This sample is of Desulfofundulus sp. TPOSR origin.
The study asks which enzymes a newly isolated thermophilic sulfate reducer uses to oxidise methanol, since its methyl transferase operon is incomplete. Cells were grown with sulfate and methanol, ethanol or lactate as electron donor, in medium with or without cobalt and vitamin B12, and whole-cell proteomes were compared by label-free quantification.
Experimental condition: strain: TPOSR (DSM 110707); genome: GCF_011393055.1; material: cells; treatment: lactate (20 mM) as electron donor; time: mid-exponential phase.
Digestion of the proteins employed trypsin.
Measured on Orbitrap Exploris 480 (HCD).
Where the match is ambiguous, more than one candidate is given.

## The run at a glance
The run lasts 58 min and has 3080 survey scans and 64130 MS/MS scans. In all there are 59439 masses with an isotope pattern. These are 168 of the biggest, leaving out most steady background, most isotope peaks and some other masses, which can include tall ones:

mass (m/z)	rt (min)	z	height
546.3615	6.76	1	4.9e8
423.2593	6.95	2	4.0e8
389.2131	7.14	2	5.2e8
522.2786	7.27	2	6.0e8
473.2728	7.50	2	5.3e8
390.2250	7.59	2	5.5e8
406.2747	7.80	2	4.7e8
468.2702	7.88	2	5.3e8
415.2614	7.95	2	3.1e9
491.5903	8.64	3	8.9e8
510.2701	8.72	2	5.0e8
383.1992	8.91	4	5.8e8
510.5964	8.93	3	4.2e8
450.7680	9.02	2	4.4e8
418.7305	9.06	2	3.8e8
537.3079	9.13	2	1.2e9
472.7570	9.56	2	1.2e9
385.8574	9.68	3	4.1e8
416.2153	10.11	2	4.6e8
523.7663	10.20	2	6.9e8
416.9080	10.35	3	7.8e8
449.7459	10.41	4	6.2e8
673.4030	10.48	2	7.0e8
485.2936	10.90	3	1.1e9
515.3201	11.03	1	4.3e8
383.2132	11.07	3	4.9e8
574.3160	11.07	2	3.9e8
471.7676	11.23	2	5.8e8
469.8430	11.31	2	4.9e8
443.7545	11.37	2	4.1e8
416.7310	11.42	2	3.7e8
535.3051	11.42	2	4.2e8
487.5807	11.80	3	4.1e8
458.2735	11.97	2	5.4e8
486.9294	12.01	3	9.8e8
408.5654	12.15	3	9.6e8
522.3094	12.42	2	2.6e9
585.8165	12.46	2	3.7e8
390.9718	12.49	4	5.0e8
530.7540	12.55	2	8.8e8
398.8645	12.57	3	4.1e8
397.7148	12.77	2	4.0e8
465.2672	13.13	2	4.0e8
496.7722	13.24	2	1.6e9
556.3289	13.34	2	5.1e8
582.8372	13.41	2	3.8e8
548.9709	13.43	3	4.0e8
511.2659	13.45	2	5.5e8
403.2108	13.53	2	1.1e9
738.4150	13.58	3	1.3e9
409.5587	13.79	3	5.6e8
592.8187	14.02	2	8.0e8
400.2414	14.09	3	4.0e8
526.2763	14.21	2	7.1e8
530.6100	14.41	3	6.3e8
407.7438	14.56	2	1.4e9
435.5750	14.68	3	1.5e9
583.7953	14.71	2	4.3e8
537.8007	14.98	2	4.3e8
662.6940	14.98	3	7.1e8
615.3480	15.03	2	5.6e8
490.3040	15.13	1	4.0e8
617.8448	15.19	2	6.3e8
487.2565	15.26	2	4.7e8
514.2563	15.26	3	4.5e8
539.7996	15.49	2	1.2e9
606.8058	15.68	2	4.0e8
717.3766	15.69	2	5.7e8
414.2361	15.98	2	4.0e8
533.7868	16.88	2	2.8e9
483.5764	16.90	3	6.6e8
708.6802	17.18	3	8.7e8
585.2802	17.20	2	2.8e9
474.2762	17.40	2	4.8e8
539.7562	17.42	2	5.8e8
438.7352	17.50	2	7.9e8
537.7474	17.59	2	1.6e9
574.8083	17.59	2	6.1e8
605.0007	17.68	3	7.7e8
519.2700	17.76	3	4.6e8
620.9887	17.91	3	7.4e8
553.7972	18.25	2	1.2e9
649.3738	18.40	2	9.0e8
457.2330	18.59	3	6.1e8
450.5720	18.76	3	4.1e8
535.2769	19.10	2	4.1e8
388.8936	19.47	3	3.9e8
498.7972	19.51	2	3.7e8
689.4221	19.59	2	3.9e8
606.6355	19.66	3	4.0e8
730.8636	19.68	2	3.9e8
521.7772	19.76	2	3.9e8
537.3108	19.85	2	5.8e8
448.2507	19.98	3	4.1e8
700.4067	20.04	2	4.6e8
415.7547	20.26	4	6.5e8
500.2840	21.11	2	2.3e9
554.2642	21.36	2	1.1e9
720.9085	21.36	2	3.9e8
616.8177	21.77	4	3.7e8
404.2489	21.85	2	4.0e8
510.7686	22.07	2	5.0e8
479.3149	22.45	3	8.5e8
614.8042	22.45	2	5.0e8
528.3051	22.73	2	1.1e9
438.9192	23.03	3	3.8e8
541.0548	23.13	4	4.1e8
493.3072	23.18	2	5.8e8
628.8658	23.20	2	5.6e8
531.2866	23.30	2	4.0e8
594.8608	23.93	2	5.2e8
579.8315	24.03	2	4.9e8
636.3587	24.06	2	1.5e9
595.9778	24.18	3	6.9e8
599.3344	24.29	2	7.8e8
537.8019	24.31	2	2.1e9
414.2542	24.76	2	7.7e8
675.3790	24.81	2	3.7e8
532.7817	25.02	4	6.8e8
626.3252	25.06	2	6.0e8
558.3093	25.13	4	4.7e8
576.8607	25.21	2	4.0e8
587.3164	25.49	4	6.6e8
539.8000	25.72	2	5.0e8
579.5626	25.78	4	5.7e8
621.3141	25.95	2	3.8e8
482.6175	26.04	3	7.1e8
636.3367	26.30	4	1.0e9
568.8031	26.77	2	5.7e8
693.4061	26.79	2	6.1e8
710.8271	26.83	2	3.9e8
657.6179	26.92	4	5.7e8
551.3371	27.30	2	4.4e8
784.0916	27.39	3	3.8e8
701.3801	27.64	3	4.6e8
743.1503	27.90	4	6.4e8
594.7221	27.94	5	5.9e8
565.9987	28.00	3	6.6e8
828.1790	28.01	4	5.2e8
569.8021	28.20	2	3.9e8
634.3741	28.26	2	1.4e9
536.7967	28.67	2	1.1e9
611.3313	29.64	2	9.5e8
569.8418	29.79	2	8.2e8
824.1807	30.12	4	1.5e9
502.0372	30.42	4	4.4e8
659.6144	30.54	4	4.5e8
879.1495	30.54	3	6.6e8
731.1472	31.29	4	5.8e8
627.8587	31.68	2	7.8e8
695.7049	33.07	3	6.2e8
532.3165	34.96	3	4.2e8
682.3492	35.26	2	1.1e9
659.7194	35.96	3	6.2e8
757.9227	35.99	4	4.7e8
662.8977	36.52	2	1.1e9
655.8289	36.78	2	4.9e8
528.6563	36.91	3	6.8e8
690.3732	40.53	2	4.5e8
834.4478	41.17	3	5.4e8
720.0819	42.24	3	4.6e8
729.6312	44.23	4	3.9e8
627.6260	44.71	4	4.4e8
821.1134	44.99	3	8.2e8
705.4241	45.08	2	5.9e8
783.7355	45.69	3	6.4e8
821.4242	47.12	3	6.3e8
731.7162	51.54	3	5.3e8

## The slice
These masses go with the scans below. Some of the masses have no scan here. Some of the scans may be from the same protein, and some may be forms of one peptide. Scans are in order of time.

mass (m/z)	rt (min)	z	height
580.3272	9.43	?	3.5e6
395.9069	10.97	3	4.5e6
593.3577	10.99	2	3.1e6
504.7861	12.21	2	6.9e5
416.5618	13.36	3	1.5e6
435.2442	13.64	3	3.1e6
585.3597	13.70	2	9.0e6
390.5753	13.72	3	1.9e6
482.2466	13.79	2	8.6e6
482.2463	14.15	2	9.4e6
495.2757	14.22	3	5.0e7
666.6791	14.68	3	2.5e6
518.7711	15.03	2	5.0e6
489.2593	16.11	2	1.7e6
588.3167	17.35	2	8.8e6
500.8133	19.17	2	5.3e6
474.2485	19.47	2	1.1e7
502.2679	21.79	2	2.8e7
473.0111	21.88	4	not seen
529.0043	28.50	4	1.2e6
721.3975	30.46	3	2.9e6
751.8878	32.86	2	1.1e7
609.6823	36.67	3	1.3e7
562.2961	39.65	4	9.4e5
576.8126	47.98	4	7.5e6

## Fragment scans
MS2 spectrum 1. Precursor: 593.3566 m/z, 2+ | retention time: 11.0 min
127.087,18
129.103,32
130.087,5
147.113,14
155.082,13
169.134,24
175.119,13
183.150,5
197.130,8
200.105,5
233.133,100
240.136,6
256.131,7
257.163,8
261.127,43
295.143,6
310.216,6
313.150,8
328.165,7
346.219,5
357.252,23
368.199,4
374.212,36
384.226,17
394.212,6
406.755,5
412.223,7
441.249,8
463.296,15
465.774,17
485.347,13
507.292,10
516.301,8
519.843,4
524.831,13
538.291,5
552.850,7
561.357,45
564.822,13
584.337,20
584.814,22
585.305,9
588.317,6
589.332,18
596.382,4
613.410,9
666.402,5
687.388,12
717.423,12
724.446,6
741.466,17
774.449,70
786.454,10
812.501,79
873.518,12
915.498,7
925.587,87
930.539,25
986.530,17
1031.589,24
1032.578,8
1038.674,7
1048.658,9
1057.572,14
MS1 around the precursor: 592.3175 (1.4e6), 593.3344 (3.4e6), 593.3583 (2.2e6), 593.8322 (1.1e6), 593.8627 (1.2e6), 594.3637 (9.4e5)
Assigned peaks: 147.113 y(1)+ +K | 357.252 y(3)+ +PI | 485.347 y(4)+ +K | 613.410 y(5)+ +Q | 741.466 y(6)+ +Q | 812.501 y(7)+ +A | 406.755 y(7)++ | 925.587 y(8)+ +I | 463.296 y(8)++ | 1038.674 y(9)+ +I | 519.843 y(9)++ | 261.127 b(2)+ +M(+15.99)I | 374.212 b(3)+ +I | 129.103 y(1)-H2O+ | 130.087 y(1)-NH3+ | 596.382 y(5)-NH3+ | 724.446 y(6)-NH3+ | 197.130 b(2)-CH4SO+ | 310.216 b(3)-CH4SO+ | 233.133 a(2)+ | 346.219 a(3)+ | 561.357 precursor-CH4SO++ | 200.105 int(AQ) | 257.163 int(QK) | 328.165 int(AQQ) | 441.249 int(IAQQ)
Ranking: {"M(+15.99)IIAQQKPIK": 0.99}
Source protein: Methylene-tetrahydrofolate reductase C terminal (SAMN02745219_00965, A0A1M6DLW0, Desulfofundulus thermosubterraneus)
Probable co-eluting peptide: KAAEVVADQVR (2+), giving 175.119 y(1)+ | 588.317 y(5)+ | 786.454 y(7)+ | 915.498 y(8)+ | 986.530 y(9)+ | 1057.572 y(10)+

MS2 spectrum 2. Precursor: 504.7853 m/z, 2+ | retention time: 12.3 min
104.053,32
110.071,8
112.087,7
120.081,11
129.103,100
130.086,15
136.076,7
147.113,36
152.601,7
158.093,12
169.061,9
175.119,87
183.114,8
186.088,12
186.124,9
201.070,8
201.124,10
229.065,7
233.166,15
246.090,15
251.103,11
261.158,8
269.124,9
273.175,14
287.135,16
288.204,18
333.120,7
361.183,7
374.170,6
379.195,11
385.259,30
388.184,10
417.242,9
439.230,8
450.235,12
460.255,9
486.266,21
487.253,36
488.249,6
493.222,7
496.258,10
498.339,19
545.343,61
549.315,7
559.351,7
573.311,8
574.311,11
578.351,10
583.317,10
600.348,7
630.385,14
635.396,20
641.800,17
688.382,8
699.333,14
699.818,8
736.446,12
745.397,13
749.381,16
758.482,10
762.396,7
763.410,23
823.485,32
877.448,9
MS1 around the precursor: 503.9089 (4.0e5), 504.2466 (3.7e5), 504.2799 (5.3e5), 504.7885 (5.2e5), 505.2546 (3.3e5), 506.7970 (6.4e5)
Assigned peaks: 175.119 y(1)+ +R | 288.204 y(2)+ +L | 385.259 y(3)+ +P | 498.339 y(4)+ +L | 635.396 y(5)+ +H | 736.446 y(6)+ +T | 823.485 y(7)+ +S | 186.088 b(2)+ +GQ | 374.170 b(4)+ +ST | 361.183 b(7)++ +HLP | 169.061 b(2)-NH3+ | 493.222 b(5)-H2O+ | 158.093 a(2)+ | 439.230 int(STHL) | 110.071 imm. H | 112.087 imm. R-NH3
Ranking: {"GQSTHLPLR": 0.99}
Source protein: Protein translocase subunit SecY (secY, A0A1M6G9N7, Desulfofundulus thermosubterraneus)

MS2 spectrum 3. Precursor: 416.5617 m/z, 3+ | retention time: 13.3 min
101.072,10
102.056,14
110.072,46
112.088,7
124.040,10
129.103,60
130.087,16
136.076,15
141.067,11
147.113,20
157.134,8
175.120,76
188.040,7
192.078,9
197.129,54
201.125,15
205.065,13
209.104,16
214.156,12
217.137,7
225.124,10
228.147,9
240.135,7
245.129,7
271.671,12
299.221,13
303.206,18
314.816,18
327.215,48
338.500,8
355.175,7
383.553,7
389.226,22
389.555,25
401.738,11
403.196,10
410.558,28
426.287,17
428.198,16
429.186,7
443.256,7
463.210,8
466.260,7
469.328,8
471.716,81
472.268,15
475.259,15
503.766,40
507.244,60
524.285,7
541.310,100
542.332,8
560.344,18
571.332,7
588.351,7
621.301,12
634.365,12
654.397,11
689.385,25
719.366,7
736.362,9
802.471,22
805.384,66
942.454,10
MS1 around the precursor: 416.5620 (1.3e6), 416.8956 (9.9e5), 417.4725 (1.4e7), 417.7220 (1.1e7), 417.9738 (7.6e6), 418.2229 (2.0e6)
Assigned peaks: 147.113 y(1)+ +K | 303.206 y(3)+ +GV | 560.344 y(5)+ +EK | 689.385 y(6)+ +E | 802.471 y(7)+ +L | 401.738 y(7)++ | 475.259 y(8)++ +M(+15.99) | 503.766 y(9)++ +G | 129.103 y(1)-H2O+ | 130.087 y(1)-NH3+ | 542.332 y(5)-H2O+ | 271.671 y(5)-H2O++ | 443.256 y(8)-CH4SO++ | 225.124 b(2)-NH3+ | 428.198 b(4)-H2O+ | 429.186 b(4)-NH3+ | 101.072 a(1)+ | 214.156 a(2)+ | 410.558 precursor-H2O+++ | 102.056 imm. E
Ranking: {"QLGM(+15.99)LEEKGVK": 0.99}
Source protein: Zinc transport system substrate-binding protein (SAMN02745219_02043, A0A1M6HM04, Desulfofundulus thermosubterraneus)

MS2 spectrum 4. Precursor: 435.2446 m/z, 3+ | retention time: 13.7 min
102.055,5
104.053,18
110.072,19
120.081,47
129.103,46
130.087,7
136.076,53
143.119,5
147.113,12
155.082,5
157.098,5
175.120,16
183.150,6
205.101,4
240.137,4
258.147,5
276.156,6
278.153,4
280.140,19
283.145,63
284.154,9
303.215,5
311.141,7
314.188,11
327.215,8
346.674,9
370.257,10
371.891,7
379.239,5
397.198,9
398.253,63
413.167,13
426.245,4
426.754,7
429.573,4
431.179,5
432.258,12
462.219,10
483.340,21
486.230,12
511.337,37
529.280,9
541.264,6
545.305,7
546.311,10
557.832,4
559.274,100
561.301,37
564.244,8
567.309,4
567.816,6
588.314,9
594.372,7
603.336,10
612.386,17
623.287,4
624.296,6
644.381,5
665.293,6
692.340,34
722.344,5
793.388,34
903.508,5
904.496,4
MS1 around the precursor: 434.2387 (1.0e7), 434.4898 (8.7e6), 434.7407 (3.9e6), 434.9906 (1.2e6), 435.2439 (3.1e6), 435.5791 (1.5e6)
Assigned peaks: 147.113 y(1)+ +K | 303.215 y(2)+ +R | 432.258 y(3)+ +E | 561.301 y(4)+ +E | 692.340 y(5)+ +M | 346.674 y(5)++ | 793.388 y(6)+ +T | 397.198 y(6)++ | 327.215 b(3)+ +RGI | 398.253 b(4)+ +A | 511.337 b(5)+ +I | 612.386 b(6)+ +T | 129.103 y(1)-H2O+ | 130.087 y(1)-NH3+ | 594.372 b(6)-H2O+ | 370.257 a(4)+ | 483.340 a(5)+ | 429.573 precursor-NH3+++ | 102.055 imm. E | 104.053 imm. M
Ranking: {"RGIAITMEERK": 0.99}
Source protein: RsbT co-antagonist protein RsbR (SAMN02745219_01309, A0A1M6EWU7, Desulfofundulus thermosubterraneus)

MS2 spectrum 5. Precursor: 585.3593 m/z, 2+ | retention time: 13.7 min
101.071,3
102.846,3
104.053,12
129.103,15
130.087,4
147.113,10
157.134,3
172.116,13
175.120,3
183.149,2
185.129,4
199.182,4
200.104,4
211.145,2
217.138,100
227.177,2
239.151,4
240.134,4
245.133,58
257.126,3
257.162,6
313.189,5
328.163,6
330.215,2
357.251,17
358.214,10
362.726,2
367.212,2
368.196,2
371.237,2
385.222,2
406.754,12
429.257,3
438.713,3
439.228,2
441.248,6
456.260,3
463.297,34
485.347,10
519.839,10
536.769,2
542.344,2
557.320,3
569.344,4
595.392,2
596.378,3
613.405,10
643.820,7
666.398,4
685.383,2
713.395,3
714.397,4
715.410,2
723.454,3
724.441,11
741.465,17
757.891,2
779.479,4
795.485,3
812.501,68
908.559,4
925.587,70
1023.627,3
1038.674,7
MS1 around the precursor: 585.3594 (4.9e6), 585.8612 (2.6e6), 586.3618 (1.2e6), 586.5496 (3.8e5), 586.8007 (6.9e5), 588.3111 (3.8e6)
Relative to scan 1, this peptide measures about 15.99 Da lighter. Shared peaks include scan 1's y(5)+, y(6)+, y(7)+, y(7)++, y(8)+, y(8)++, y(9)+ and y(9)++. Moved by the same mass: scan 1's b(2)+ to 245.133, b(3)+ to 358.214.
Assigned peaks: 147.113 y(1)+ +K | 357.251 y(3)+ +PI | 485.347 y(4)+ +K | 613.405 y(5)+ +Q | 741.465 y(6)+ +Q | 371.237 y(6)++ | 812.501 y(7)+ +A | 406.754 y(7)++ | 925.587 y(8)+ +I | 463.297 y(8)++ | 1038.674 y(9)+ +I | 519.839 y(9)++ | 245.133 b(2)+ +MI | 358.214 b(3)+ +I | 429.257 b(4)+ +A | 129.103 y(1)-H2O+ | 130.087 y(1)-NH3+ | 596.378 y(5)-NH3+ | 724.441 y(6)-NH3+ | 362.726 y(6)-NH3++ | 908.559 y(8)-NH3+ | 217.138 a(2)+ | 157.134 int(IA-CO) | 183.149 int(PI-CO) | 185.129 int(IA) | 199.182 int(II-CO) | 200.104 int(AQ) | 211.145 int(PI) | 227.177 int(II) | 257.126 int(QQ) | 257.162 int(QK) | 313.189 int(IAQ) | 328.163 int(AQQ) | 385.222 int(QQK) | 441.248 int(IAQQ) | 456.260 int(AQQK) | 101.071 imm. Q | 104.053 imm. M
Ranking: {"MIIAQQKPIK": 0.99}
Source protein: Methylene-tetrahydrofolate reductase C terminal (SAMN02745219_00965, A0A1M6DLW0, Desulfofundulus thermosubterraneus)

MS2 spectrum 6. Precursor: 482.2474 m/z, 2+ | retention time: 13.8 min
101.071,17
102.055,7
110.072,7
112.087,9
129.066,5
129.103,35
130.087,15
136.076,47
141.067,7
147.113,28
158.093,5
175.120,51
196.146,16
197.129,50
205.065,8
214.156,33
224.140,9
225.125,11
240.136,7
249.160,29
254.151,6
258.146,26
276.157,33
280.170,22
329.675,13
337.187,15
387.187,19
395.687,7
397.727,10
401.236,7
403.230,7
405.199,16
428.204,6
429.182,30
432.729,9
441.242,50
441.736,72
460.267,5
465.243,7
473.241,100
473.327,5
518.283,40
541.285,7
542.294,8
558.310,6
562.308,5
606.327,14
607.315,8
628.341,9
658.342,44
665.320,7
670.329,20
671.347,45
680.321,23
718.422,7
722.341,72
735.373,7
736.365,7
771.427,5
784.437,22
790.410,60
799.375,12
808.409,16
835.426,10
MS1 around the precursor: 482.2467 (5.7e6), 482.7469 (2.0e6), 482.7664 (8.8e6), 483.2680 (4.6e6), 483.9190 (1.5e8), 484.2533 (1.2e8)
Against scan 3, this peptide measures about 284.18 Da lighter. The peaks in common include that scan's y(1)+. Moved by the same mass: that scan's y(5)+ to 276.157 (y(2)+ here), y(6)+ to 405.199 (y(3)+ here), y(7)+ to 518.283 (y(4)+ here).
Assigned peaks: 147.113 y(1)+ +K | 276.157 y(2)+ +E | 405.199 y(3)+ +E | 518.283 y(4)+ +L | 665.320 y(5)+ +M(+15.99) | 722.341 y(6)+ +G | 835.426 y(7)+ +L | 129.103 y(1)-H2O+ | 130.087 y(1)-NH3+ | 258.146 y(2)-H2O+ | 387.187 y(3)-H2O+ | 658.342 y(6)-CH4SO+ | 771.427 y(7)-CH4SO+ | 224.140 b(2)-H2O+ | 225.125 b(2)-NH3+ | 429.182 b(4)-NH3+ | 541.285 b(5)-H2O+ | 670.329 b(6)-H2O+ | 799.375 b(7)-H2O+ | 101.071 a(1)+ | 214.156 a(2)+ | 473.241 precursor-H2O++ | 102.055 imm. E
Ranking: {"QLGM(+15.99)LEEK": 0.99}
Source protein: Zinc transport system substrate-binding protein (SAMN02745219_02043, A0A1M6HM04, Desulfofundulus thermosubterraneus)

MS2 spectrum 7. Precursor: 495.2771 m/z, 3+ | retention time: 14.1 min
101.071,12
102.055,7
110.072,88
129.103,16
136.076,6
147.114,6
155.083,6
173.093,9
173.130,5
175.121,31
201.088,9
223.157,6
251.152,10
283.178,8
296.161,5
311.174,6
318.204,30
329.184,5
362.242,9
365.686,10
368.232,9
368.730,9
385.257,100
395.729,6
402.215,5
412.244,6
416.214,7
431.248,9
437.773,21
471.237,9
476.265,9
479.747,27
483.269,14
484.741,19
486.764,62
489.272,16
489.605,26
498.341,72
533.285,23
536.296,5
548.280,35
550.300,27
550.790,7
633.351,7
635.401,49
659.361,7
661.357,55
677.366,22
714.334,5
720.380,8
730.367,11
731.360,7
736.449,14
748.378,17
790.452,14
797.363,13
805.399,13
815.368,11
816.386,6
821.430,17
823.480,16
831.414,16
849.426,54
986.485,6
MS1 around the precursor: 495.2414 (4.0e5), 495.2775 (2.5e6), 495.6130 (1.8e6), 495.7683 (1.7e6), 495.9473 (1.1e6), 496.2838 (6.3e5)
Against scan 2, the neutral mass is about 475.25 Da heavier. Shared peaks include scan 2's y(1)+, y(3)+, y(4)+, y(5)+, y(6)+ and y(7)+. Shifted by that mass: scan 2's b(4)+ to 849.426 (b(8)+ here).
Assigned peaks: 175.121 y(1)+ +R | 385.257 y(3)+ +PL | 498.341 y(4)+ +L | 635.401 y(5)+ +H | 318.204 y(5)++ | 736.449 y(6)+ +T | 368.730 y(6)++ | 823.480 y(7)+ +S | 412.244 y(7)++ | 476.265 b(4)+ | 533.285 b(5)+ +G | 748.378 b(7)+ +QS | 849.426 b(8)+ +T | 986.485 b(9)+ +H | 368.232 y(3)-NH3+ | 402.215 b(3)-NH3+ | 730.367 b(7)-H2O+ | 365.686 b(7)-H2O++ | 831.414 b(8)-H2O+ | 416.214 b(8)-H2O++ | 484.741 b(9)-H2O++ | 720.380 a(7)+ | 821.430 a(8)+ | 489.272 precursor-H2O+++ | 489.605 precursor-NH3+++ | 223.157 int(HL-CO) | 251.152 int(HL) | 101.071 imm. Q | 110.072 imm. H | 136.076 imm. Y
Ranking: {"RVYGGQSTHLPLR": 0.99}
Source protein: Protein translocase subunit SecY (secY, A0A1M6G9N7, Desulfofundulus thermosubterraneus)

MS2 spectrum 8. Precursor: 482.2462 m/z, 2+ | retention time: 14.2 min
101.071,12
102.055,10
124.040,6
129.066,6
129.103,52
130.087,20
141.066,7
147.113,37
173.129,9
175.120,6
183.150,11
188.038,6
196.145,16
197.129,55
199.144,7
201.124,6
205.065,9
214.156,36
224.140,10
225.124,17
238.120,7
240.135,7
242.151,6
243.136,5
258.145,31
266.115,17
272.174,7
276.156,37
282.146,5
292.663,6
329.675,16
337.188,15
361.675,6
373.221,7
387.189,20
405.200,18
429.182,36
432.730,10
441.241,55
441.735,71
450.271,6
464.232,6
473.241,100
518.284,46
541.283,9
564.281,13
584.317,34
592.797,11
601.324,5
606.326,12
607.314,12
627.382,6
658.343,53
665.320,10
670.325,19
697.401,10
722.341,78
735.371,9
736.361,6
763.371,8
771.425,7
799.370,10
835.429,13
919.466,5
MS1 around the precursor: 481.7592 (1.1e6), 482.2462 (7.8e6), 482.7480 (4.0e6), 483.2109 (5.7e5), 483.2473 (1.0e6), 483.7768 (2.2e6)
The same precursor as scan 6 and at about the same time. The peaks in common include that scan's y(1)+, y(2)+, y(3)+, y(4)+, y(5)+, y(6)+ and y(7)+.
Assigned peaks: 147.113 y(1)+ +K | 276.156 y(2)+ +E | 405.200 y(3)+ +E | 518.284 y(4)+ +L | 665.320 y(5)+ +M(+15.99) | 722.341 y(6)+ +G | 361.675 y(6)++ | 835.429 y(7)+ +L | 242.151 b(2)+ +QL | 129.103 y(1)-H2O+ | 130.087 y(1)-NH3+ | 258.145 y(2)-H2O+ | 387.189 y(3)-H2O+ | 601.324 y(5)-CH4SO+ | 658.343 y(6)-CH4SO+ | 329.675 y(6)-CH4SO++ | 771.425 y(7)-CH4SO+ | 224.140 b(2)-H2O+ | 225.124 b(2)-NH3+ | 282.146 b(3)-NH3+ | 429.182 b(4)-NH3+ | 541.283 b(5)-H2O+ | 670.325 b(6)-H2O+ | 799.370 b(7)-H2O+ | 101.071 a(1)+ | 214.156 a(2)+ | 473.241 precursor-H2O++ | 205.065 int(GM(+15.99)) | 243.136 int(LE) | 102.055 imm. E
Ranking: {"QLGM(+15.99)LEEK": 0.99}
Source protein: Zinc transport system substrate-binding protein (SAMN02745219_02043, A0A1M6HM04, Desulfofundulus thermosubterraneus)

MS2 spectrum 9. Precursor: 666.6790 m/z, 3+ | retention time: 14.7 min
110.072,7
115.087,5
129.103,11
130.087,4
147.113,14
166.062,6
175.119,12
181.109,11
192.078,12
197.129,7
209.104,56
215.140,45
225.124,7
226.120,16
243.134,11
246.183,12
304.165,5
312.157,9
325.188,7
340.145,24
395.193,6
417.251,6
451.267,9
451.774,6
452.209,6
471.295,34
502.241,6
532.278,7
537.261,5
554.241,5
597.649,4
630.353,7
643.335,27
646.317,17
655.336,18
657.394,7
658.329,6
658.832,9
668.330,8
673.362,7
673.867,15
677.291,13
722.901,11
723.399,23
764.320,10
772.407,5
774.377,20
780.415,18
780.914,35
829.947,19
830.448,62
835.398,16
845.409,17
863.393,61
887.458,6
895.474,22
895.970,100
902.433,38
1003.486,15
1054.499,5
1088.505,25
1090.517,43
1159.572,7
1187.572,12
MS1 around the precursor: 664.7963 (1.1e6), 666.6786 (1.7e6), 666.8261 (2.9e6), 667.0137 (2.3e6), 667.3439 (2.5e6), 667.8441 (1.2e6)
Assigned peaks: none made
Ranking: unassigned
A peptide near this m/z would explain some peaks: EISTGAQNDLER (2+), giving 175.119 y(1)+ | 243.134 b(2)+ | 646.317 y(5)+ | 774.377 y(6)+ | 845.409 y(7)+ | 902.433 y(8)+ | 1003.486 y(9)+ | 1090.517 y(10)+

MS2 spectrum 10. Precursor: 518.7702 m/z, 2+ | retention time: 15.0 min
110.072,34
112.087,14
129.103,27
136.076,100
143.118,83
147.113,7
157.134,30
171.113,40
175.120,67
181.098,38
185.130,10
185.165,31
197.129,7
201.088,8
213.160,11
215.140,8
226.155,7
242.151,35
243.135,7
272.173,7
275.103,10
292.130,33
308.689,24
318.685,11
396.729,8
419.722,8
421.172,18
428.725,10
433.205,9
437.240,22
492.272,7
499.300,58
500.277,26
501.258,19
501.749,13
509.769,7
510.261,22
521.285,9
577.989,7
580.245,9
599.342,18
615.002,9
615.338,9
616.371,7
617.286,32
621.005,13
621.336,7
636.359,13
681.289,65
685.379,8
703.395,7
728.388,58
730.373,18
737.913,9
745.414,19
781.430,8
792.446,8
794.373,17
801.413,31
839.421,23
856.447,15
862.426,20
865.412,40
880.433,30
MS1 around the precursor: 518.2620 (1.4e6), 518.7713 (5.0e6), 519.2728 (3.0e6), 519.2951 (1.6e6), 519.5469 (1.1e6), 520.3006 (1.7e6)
Assigned peaks: 175.120 y(1)+ +R | 433.205 y(3)+ +EE | 580.245 y(4)+ +M(+15.99) | 681.289 y(5)+ +T | 794.373 y(6)+ +I | 865.412 y(7)+ +A | 171.113 b(2)+ +GI | 242.151 b(3)+ +A | 617.286 y(5)-CH4SO+ | 730.373 y(6)-CH4SO+ | 801.413 y(7)-CH4SO+ | 143.118 a(2)+ | 112.087 imm. R-NH3
Ranking: {"GIAITM(+15.99)EER with an M+1 precursor": 0.90}
Source protein: RsbT co-antagonist protein RsbR (SAMN02745219_01309, A0A1M6EWU7, Desulfofundulus thermosubterraneus)

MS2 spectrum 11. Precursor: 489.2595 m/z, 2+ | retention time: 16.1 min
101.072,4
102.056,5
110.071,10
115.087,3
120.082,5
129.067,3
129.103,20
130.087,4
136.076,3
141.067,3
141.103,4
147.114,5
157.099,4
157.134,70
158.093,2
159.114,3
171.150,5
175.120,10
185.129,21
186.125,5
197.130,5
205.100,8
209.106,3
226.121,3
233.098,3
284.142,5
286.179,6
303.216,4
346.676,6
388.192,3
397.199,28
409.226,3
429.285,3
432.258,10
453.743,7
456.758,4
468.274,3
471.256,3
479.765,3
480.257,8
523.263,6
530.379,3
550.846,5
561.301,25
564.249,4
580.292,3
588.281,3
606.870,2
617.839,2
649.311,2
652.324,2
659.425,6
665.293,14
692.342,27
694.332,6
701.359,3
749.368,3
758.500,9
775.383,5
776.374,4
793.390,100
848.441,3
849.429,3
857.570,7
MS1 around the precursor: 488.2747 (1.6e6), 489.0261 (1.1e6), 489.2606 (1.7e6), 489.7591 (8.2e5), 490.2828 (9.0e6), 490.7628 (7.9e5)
Against scan 4, this peptide measures about 326.21 Da lighter. Recurring here: that scan's y(1)+, y(2)+, y(3)+, y(4)+, y(5)+, y(5)++, y(6)+ and y(6)++. Shifted by that mass: scan 4's b(5)+ to 185.129 (b(2)+ here), b(6)+ to 286.179 (b(3)+ here).
Assigned peaks: 147.114 y(1)+ +K | 303.216 y(2)+ +R | 432.258 y(3)+ +E | 561.301 y(4)+ +E | 692.342 y(5)+ +M | 346.676 y(5)++ | 793.390 y(6)+ +T | 397.199 y(6)++ | 453.743 y(7)++ +I | 185.129 b(2)+ +AI | 286.179 b(3)+ +T | 129.103 y(1)-H2O+ | 130.087 y(1)-NH3+ | 775.383 y(6)-H2O+ | 388.192 y(6)-H2O++ | 157.134 a(2)+ | 480.257 precursor-H2O++ | 205.100 int(TM-CO) | 233.098 int(TM) | 102.056 imm. E
Ranking: {"AITMEERK": 0.99}
Source protein: RsbT co-antagonist protein RsbR (SAMN02745219_01309, A0A1M6EWU7, Desulfofundulus thermosubterraneus)

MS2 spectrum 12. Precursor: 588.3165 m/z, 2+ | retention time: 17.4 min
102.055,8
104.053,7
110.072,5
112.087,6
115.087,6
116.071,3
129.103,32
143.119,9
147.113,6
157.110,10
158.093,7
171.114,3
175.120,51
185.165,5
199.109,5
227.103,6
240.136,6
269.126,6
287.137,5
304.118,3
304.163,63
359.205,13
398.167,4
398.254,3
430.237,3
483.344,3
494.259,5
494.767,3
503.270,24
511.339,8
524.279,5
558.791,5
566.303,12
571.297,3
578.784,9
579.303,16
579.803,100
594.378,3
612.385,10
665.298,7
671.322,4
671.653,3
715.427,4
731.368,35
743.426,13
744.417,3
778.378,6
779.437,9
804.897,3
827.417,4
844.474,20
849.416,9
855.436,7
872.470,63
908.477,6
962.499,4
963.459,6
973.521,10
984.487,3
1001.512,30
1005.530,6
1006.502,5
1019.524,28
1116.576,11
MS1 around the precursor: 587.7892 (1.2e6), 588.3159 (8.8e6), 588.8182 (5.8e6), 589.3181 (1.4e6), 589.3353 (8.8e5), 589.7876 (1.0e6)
Relative to scan 4, the neutral mass is about 128.09 Da lighter. Recurring here: scan 4's b(4)+, b(5)+ and b(6)+. Shifted by that mass: scan 4's y(2)+ to 175.120 (y(1)+ here), y(3)+ to 304.163 (y(2)+ here), y(6)+ to 665.298 (y(5)+ here).
Assigned peaks: 175.120 y(1)+ +R | 304.163 y(2)+ +E | 665.298 y(5)+ +TME | 778.378 y(6)+ +I | 849.416 y(7)+ +A | 962.499 y(8)+ +I | 1019.524 y(9)+ +G | 398.254 b(4)+ | 511.339 b(5)+ +I | 612.385 b(6)+ +T | 743.426 b(7)+ +M | 872.470 b(8)+ +E | 1001.512 b(9)+ +E | 157.110 y(1)-H2O+ | 158.093 y(1)-NH3+ | 287.137 y(2)-NH3+ | 594.378 b(6)-H2O+ | 855.436 b(8)-NH3+ | 984.487 b(9)-NH3+ | 483.344 a(5)+ | 715.427 a(7)+ | 844.474 a(8)+ | 973.521 a(9)+ | 579.803 precursor-NH3++ | 143.119 int(GI-CO) | 171.114 int(GI) | 102.055 imm. E | 104.053 imm. M | 112.087 imm. R-NH3
Ranking: {"RGIAITMEER": 0.99}
Source protein: RsbT co-antagonist protein RsbR (SAMN02745219_01309, A0A1M6EWU7, Desulfofundulus thermosubterraneus)

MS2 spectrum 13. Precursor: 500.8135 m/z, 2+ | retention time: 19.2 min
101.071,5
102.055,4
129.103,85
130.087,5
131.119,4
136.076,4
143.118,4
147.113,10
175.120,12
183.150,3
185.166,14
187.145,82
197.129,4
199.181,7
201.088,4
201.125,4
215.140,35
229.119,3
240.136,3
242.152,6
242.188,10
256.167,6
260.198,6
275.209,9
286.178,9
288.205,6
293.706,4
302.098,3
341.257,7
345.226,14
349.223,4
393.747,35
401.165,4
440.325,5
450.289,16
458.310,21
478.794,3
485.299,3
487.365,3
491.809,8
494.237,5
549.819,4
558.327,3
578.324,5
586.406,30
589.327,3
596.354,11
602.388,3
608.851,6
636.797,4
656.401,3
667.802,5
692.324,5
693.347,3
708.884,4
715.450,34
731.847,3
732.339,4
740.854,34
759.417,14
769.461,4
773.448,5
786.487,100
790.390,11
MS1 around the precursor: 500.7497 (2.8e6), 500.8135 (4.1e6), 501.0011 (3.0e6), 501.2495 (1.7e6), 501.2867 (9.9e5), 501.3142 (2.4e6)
Assigned peaks: 175.120 y(1)+ +R | 288.205 y(2)+ +L | 345.226 y(3)+ +G | 458.310 y(4)+ +I | 586.406 y(5)+ +K | 293.706 y(5)++ | 715.450 y(6)+ +E | 786.487 y(7)+ +A | 393.747 y(7)++ | 450.289 y(8)++ +L | 215.140 b(2)+ +TL | 286.178 b(3)+ +A | 656.401 b(6)+ +EKI | 349.223 y(6)-H2O++ | 769.461 y(7)-NH3+ | 197.129 b(2)-H2O+ | 187.145 a(2)+ | 491.809 precursor-H2O++ | 201.088 int(AE) | 242.188 int(KI) | 102.055 imm. E
Ranking: {"TLAEKIGLR": 0.99}
Source protein: Antitoxin MazE (SAMN02745219_00328, A0A1M6B7I5, Desulfofundulus thermosubterraneus)

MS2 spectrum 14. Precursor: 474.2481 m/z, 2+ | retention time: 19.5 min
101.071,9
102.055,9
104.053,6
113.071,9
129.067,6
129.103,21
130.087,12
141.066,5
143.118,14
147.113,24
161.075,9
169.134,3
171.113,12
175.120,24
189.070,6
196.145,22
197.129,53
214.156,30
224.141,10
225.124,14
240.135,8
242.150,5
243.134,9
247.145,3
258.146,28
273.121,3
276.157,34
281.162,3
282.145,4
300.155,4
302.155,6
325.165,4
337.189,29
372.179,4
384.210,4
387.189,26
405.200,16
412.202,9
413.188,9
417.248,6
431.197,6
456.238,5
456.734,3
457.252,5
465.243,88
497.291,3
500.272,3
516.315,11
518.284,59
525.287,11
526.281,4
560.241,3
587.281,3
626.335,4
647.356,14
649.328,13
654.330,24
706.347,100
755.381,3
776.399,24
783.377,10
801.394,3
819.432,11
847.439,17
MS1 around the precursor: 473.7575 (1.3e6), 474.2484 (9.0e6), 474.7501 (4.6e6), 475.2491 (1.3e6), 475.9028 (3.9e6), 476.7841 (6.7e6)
Relative to scan 8, this peptide measures about 16.00 Da lighter. The peaks in common include that scan's b(2)+, y(1)+, y(2)+, y(3)+ and y(4)+. Moved by the same mass: scan 8's y(5)+ to 649.328, y(6)+ to 706.347, y(7)+ to 819.432.
Assigned peaks: 147.113 y(1)+ +K | 276.157 y(2)+ +E | 405.200 y(3)+ +E | 518.284 y(4)+ +L | 649.328 y(5)+ +M | 325.165 y(5)++ | 706.347 y(6)+ +G | 819.432 y(7)+ +L | 242.150 b(2)+ +QL | 129.103 y(1)-H2O+ | 130.087 y(1)-NH3+ | 258.146 y(2)-H2O+ | 387.189 y(3)-H2O+ | 500.272 y(4)-H2O+ | 224.141 b(2)-H2O+ | 225.124 b(2)-NH3+ | 281.162 b(3)-H2O+ | 282.145 b(3)-NH3+ | 412.202 b(4)-H2O+ | 413.188 b(4)-NH3+ | 525.287 b(5)-H2O+ | 654.330 b(6)-H2O+ | 783.377 b(7)-H2O+ | 101.071 a(1)+ | 214.156 a(2)+ | 465.243 precursor-H2O++ | 161.075 int(GM-CO) | 189.070 int(GM) | 243.134 int(LE) | 302.155 int(LGM) | 372.179 int(LEE) | 102.055 imm. E | 104.053 imm. M
Ranking: {"QLGMLEEK": 0.99}
Source protein: Zinc transport system substrate-binding protein (SAMN02745219_02043, A0A1M6HM04, Desulfofundulus thermosubterraneus)
Probable co-eluting peptide: VAEMVLER (2+), giving 171.113 b(2)+ | 175.120 y(1)+ | 300.155 b(3)+ | 417.248 y(3)+ | 431.197 b(4)+ | 516.315 y(4)+ | 647.356 y(5)+ | 776.399 y(6)+ | 847.439 y(7)+

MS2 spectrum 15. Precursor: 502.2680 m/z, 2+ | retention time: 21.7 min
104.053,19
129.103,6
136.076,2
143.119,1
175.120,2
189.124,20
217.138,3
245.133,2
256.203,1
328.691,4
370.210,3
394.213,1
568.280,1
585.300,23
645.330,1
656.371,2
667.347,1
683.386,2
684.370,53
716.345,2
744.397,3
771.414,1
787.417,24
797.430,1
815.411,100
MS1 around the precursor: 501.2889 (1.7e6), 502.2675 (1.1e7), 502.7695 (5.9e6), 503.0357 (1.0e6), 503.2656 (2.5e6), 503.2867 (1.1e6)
Assigned peaks: 189.124 y(2)+ +IG | 585.300 b(5)+ | 684.370 b(6)+ +V | 815.411 b(7)+ +M | 568.280 b(5)-NH3+ | 667.347 b(6)-NH3+ | 656.371 a(6)+ | 787.417 a(7)+ | 217.138 int(MI-CO) | 245.133 int(MI) | 104.053 imm. M
Ranking: {"AIREDVMIG": 0.90}
Source protein: Methylene-tetrahydrofolate reductase C terminal (SAMN02745219_00965, A0A1M6DLW0, Desulfofundulus thermosubterraneus)

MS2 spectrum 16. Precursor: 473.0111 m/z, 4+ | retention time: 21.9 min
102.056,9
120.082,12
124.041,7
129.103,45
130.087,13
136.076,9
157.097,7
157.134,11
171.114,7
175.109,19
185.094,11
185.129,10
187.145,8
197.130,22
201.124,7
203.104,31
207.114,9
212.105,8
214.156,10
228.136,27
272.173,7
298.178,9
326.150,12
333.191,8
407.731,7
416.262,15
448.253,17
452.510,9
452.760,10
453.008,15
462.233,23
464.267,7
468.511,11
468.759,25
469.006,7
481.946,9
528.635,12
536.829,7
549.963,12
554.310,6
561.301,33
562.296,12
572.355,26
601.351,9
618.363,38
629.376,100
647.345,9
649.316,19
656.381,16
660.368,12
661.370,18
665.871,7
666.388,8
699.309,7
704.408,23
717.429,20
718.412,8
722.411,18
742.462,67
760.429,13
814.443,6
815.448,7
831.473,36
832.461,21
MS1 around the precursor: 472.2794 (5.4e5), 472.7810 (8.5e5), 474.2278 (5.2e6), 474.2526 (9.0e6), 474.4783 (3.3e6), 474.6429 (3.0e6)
Assigned peaks: 333.191 y(3)+ +ASR | 462.233 y(4)+ +E | 561.301 y(5)+ +V | 660.368 y(6)+ +V | 536.829 y(10)++ | 601.351 y(11)++ +E | 665.871 y(12)++ +E | 722.411 y(13)++ +L | 481.946 y(13)+++ | 549.963 y(15)+++ +GM(+15.99) | 814.443 b(15)++ | 464.267 y(9)-NH3++ | 214.156 a(2)+ | 468.511 precursor-H2O++++ | 468.759 precursor-NH3++++ | 102.056 imm. E | 469.006 precursor-NH3++++ isotope
Ranking: {"QLGM(+15.99)LEEKGVKVVEASR": 0.99}
Source protein: Zinc transport system substrate-binding protein (SAMN02745219_02043, A0A1M6HM04, Desulfofundulus thermosubterraneus)

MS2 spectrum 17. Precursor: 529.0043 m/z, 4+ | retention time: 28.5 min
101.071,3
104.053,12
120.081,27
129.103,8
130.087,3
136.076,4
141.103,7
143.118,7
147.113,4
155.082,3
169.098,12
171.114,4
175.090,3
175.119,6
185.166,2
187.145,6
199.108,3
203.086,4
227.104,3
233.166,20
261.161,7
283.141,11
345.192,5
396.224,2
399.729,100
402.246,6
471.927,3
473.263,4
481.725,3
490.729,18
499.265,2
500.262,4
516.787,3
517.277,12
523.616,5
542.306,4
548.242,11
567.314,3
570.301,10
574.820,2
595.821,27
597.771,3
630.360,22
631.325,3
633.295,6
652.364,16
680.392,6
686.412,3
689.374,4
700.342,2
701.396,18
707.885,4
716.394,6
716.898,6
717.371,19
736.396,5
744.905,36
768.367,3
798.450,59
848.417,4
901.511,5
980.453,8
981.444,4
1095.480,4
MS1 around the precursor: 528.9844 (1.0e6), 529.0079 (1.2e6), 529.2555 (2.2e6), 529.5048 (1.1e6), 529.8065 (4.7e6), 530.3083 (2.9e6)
Assigned peaks: 147.113 y(1)+ +K | 768.367 y(6)+ | 980.453 y(8)+ +PD | 490.729 y(8)++ | 1095.480 y(9)+ +D | 548.242 y(9)++ | 597.771 y(10)++ +V | 633.295 y(11)++ +A | 499.265 b(4)+ | 570.301 b(5)+ +A | 717.371 b(6)+ +F | 848.417 b(7)+ +M | 129.103 y(1)-H2O+ | 130.087 y(1)-NH3+ | 481.725 y(8)-H2O++ | 700.342 b(6)-NH3+ | 542.306 a(5)+ | 689.374 a(6)+ | 104.053 imm. M | 120.081 imm. F | 136.076 imm. Y
Ranking: {"NIRDAFMAVDPDHASYYK": 0.99}
Source protein: Zinc transport system substrate-binding protein (SAMN02745219_02043, A0A1M6HM04, Desulfofundulus thermosubterraneus)

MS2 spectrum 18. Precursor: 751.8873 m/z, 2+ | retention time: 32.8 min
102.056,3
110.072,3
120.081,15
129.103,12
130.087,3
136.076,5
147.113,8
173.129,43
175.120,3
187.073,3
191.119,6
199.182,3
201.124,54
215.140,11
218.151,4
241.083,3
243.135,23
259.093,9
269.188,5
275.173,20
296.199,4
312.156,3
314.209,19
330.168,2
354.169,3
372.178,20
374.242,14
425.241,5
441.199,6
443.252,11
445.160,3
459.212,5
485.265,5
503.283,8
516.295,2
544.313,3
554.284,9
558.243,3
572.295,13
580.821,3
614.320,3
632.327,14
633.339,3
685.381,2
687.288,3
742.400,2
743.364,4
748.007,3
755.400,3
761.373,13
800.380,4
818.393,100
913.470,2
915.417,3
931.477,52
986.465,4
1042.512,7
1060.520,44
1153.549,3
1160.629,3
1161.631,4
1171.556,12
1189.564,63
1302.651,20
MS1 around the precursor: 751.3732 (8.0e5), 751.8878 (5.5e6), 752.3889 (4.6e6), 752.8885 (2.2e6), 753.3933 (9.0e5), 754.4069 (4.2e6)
Assigned peaks: 147.113 y(1)+ +K | 218.151 y(2)+ +A | 275.173 y(3)+ +G | 374.242 y(4)+ +V | 503.283 y(5)+ +E | 632.327 y(6)+ +E | 761.373 y(7)+ +E | 818.393 y(8)+ +G | 931.477 y(9)+ +L | 1060.520 y(10)+ +E | 1189.564 y(11)+ +E | 1302.651 y(12)+ +I | 201.124 b(2)+ +SL | 314.209 b(3)+ +I | 443.252 b(4)+ +E | 572.295 b(5)+ +E | 685.381 b(6)+ +L | 742.400 b(7)+ +G | 129.103 y(1)-H2O+ | 130.087 y(1)-NH3+ | 614.320 y(6)-H2O+ | 800.380 y(8)-H2O+ | 913.470 y(9)-H2O+ | 1042.512 y(10)-H2O+ | 1171.556 y(11)-H2O+ | 296.199 b(3)-H2O+ | 425.241 b(4)-H2O+ | 554.284 b(5)-H2O+ | 173.129 a(2)+ | 187.073 int(GE) | 215.140 int(IE-CO) | 241.083 int(EE-H2O) | 243.135 int(IE) | 259.093 int(EE) | 354.169 int(IEE-H2O) | 372.178 int(IEE) | 445.160 int(GEEE) | 485.265 int(LIEE) | 102.056 imm. E
Ranking: {"SLIEELGEEEVGAK": 0.99}
Source protein: RsbT co-antagonist protein RsbR (SAMN02745219_01309, A0A1M6EWU7, Desulfofundulus thermosubterraneus)

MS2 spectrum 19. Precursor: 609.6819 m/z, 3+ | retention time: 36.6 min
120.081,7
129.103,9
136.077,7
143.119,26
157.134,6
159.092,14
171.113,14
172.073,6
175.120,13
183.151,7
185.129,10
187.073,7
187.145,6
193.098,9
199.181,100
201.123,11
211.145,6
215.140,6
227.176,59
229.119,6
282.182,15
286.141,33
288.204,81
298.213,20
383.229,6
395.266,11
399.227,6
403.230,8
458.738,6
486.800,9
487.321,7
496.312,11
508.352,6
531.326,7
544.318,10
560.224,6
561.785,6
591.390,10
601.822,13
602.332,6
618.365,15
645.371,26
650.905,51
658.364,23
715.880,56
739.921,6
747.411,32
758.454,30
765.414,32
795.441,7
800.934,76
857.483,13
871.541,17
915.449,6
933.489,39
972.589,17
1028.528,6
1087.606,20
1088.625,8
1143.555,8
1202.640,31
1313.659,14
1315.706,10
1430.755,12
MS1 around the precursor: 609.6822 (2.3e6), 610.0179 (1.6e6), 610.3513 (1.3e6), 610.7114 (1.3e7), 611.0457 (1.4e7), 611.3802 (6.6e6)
Assigned peaks: 175.120 y(1)+ +R | 288.204 y(2)+ +L | 645.371 y(5)+ +DKN | 758.454 y(6)+ +L | 871.541 y(7)+ +L | 972.589 y(8)+ +T | 486.800 y(8)++ | 1087.606 y(9)+ +D | 544.318 y(9)++ | 1202.640 y(10)+ +D | 601.822 y(10)++ | 658.364 y(11)++ +L | 1430.755 y(12)+ +D | 715.880 y(12)++ | 765.414 y(13)++ +V | 800.934 y(14)++ +A | 857.483 y(15)++ +L | 227.176 b(2)+ +LL | 298.213 b(3)+ +A | 199.181 a(2)+ | 143.119 int(AV-CO) | 157.134 int(LA-CO) | 171.113 int(AV) | 185.129 int(LA) | 187.145 int(TL-CO) | 201.123 int(DL-CO) | 215.140 int(TL) | 229.119 int(DL) | 286.141 int(AVD) | 399.227 int(LAVD)
Ranking: {"LLAVDLDDTLLDKNLR": 0.99}
Source protein: Cof-type HAD-IIB family hydrolase (GFC01_08105, A0A6N7IQD0, Desulfofundulus thermobenzoicus)

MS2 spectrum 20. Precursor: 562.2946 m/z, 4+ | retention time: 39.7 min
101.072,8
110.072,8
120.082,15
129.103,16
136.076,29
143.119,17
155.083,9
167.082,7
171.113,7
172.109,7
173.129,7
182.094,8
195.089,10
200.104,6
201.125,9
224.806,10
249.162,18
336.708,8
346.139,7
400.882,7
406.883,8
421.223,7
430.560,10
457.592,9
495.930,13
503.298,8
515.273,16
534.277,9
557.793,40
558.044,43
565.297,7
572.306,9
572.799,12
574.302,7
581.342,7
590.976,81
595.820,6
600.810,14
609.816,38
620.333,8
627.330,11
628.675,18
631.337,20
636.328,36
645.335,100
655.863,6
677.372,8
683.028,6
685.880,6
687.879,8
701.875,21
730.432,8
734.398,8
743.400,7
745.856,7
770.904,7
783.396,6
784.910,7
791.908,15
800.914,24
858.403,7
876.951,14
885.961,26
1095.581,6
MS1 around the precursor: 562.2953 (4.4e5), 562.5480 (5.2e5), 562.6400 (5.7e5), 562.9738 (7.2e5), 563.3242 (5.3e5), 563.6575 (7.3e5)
Assigned peaks: 336.708 y(5)++ | 224.806 y(5)+++ | 572.799 y(9)++ | 685.880 y(11)++ +LL | 457.592 y(11)+++ | 743.400 y(12)++ +D | 495.930 y(12)+++ | 800.914 y(13)++ +D | 534.277 y(13)+++ | 885.961 y(15)++ +GL | 590.976 y(15)+++ | 628.675 y(16)+++ +I | 683.028 y(17)+++ +Y | 200.104 b(2)+ +QA | 620.333 y(10)-H2O++ | 677.372 y(11)-NH3++ | 734.398 y(12)-H2O++ | 791.908 y(13)-H2O++ | 876.951 y(15)-H2O++ | 182.094 b(2)-H2O+ | 346.139 b(3)-NH3+ | 515.273 b(5)-H2O+ | 858.403 b(8)-H2O+ | 101.072 a(1)+ | 172.109 a(2)+ | 557.793 precursor-H2O++++ | 558.044 precursor-NH3++++ | 143.119 int(IG-CO) | 171.113 int(IG) | 136.076 imm. Y
Ranking: {"QAYIGLDDLLDEIDRRNAR": 0.90}
Source protein: TIGR02677 family protein (SAMN02745219_02385, A0A1M6IP85, Desulfofundulus thermosubterraneus)

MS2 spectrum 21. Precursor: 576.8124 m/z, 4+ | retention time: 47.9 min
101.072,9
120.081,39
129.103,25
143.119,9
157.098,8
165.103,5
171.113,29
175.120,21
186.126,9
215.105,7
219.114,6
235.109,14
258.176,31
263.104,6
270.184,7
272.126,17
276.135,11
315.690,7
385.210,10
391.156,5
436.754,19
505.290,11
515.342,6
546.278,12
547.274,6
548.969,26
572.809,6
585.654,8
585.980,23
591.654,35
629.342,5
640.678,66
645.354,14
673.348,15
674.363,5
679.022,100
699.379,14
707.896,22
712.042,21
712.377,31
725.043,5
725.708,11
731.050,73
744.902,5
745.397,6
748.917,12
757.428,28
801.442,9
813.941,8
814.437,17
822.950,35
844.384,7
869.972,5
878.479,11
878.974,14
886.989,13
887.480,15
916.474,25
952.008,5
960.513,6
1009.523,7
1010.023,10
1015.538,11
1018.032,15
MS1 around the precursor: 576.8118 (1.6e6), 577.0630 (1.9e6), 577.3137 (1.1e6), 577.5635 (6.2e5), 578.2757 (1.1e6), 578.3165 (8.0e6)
Assigned peaks: 175.120 y(1)+ +R | 515.342 y(4)+ +ALR | 258.176 y(4)++ | 315.690 y(5)++ +D | 436.754 y(7)++ +LE | 707.896 y(12)++ | 757.428 y(13)++ +V | 505.290 y(13)+++ | 822.950 y(14)++ +M | 548.969 y(14)+++ | 591.654 y(15)+++ +Q | 960.513 y(16)++ +F | 640.678 y(16)+++ | 1018.032 y(17)++ +D | 679.022 y(17)+++ | 712.042 y(18)+++ +V | 731.050 y(19)+++ +G | 171.113 b(2)+ +LG | 270.184 b(3)+ +V | 385.210 b(4)+ +D | 699.379 y(12)-NH3++ | 748.917 y(13)-NH3++ | 813.941 y(14)-H2O++ | 814.437 y(14)-NH3++ | 952.008 y(16)-NH3++ | 1009.523 y(17)-NH3++ | 143.119 a(2)+ | 129.103 int(GV-CO) | 157.098 int(GV) | 215.105 int(VD) | 235.109 int(DF-CO) | 263.104 int(DF) | 272.126 int(GVD) | 276.135 int(FQ) | 101.072 imm. Q | 120.081 imm. F | 712.377 y(18)+++ isotope | 1010.023 y(17)-NH3++ isotope
Ranking: {"LGVDFQMVTVARDLEDALRR": 0.99}
Source protein: RsbT co-antagonist protein RsbR (SAMN02745219_01309, A0A1M6EWU7, Desulfofundulus thermosubterraneus)
Probable co-eluting peptide: NVGKGGDDTLFALVDGVVSFHR (4+), giving 546.278 y(4)+ | 645.354 y(5)+ | 801.442 y(7)+ | 844.384 b(9)+ | 916.474 y(8)+ | 1015.538 y(9)+

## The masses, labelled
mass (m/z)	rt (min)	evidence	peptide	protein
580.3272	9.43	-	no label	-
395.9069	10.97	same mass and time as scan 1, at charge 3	M(+15.99)IIAQQKPIK	Methylene-tetrahydrofolate reductase C terminal (A0A1M6DLW0)
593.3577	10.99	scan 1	M(+15.99)IIAQQKPIK	Methylene-tetrahydrofolate reductase C terminal (A0A1M6DLW0)
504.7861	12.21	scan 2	GQSTHLPLR	secY
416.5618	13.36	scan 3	QLGM(+15.99)LEEKGVK	Zinc transport system substrate-binding protein (A0A1M6HM04)
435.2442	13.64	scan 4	RGIAITMEERK	RsbT co-antagonist protein RsbR (A0A1M6EWU7)
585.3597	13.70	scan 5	MIIAQQKPIK	Methylene-tetrahydrofolate reductase C terminal (A0A1M6DLW0)
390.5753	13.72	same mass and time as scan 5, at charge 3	MIIAQQKPIK	Methylene-tetrahydrofolate reductase C terminal (A0A1M6DLW0)
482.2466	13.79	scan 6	QLGM(+15.99)LEEK	Zinc transport system substrate-binding protein (A0A1M6HM04)
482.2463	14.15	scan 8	QLGM(+15.99)LEEK	Zinc transport system substrate-binding protein (A0A1M6HM04)
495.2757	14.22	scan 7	RVYGGQSTHLPLR	secY
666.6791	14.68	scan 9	no label	-
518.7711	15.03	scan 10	GIAITM(+15.99)EER with an M+1 precursor	RsbT co-antagonist protein RsbR (A0A1M6EWU7)
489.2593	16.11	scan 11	AITMEERK	RsbT co-antagonist protein RsbR (A0A1M6EWU7)
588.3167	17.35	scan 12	RGIAITMEER	RsbT co-antagonist protein RsbR (A0A1M6EWU7)
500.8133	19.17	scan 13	TLAEKIGLR	Antitoxin MazE (A0A1M6B7I5)
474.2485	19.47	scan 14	QLGMLEEK	Zinc transport system substrate-binding protein (A0A1M6HM04)
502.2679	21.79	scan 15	AIREDVMIG	Methylene-tetrahydrofolate reductase C terminal (A0A1M6DLW0)
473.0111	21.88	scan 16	QLGM(+15.99)LEEKGVKVVEASR	Zinc transport system substrate-binding protein (A0A1M6HM04)
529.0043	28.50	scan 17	NIRDAFMAVDPDHASYYK	Zinc transport system substrate-binding protein (A0A1M6HM04)
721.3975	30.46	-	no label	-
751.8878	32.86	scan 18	SLIEELGEEEVGAK	RsbT co-antagonist protein RsbR (A0A1M6EWU7)
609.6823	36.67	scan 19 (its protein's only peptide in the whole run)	LLAVDLDDTLLDKNLR	Cof-type HAD-IIB family hydrolase (A0A6N7IQD0) (rests on one peptide)
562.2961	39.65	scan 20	QAYIGLDDLLDEIDRRNAR	TIGR02677 family protein (A0A1M6IP85)
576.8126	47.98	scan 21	LGVDFQMVTVARDLEDALRR	RsbT co-antagonist protein RsbR (A0A1M6EWU7)

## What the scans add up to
- Scans 1, 5 and 15: 2 peptides of Methylene-tetrahydrofolate reductase C terminal (SAMN02745219_00965, A0A1M6DLW0, Desulfofundulus thermosubterraneus). These scans cover residues 1-10 and 215-223 of its 223 residues.
- Scans 2 and 7: 2 peptides of Protein translocase subunit SecY (secY, A0A1M6G9N7, Desulfofundulus thermosubterraneus). These scans cover residues 245-257 of its 421 residues.
- Scans 3, 6, 8, 14, 16 and 17: 4 peptides of Zinc transport system substrate-binding protein (SAMN02745219_02043, A0A1M6HM04, Desulfofundulus thermosubterraneus). These scans cover residues 101-117 and 161-178 of its 318 residues.
- Scans 4, 10, 11, 12, 18 and 21: 6 peptides of RsbT co-antagonist protein RsbR (SAMN02745219_01309, A0A1M6EWU7, Desulfofundulus thermosubterraneus). These scans cover residues 45-58 and 195-224 of its 247 residues.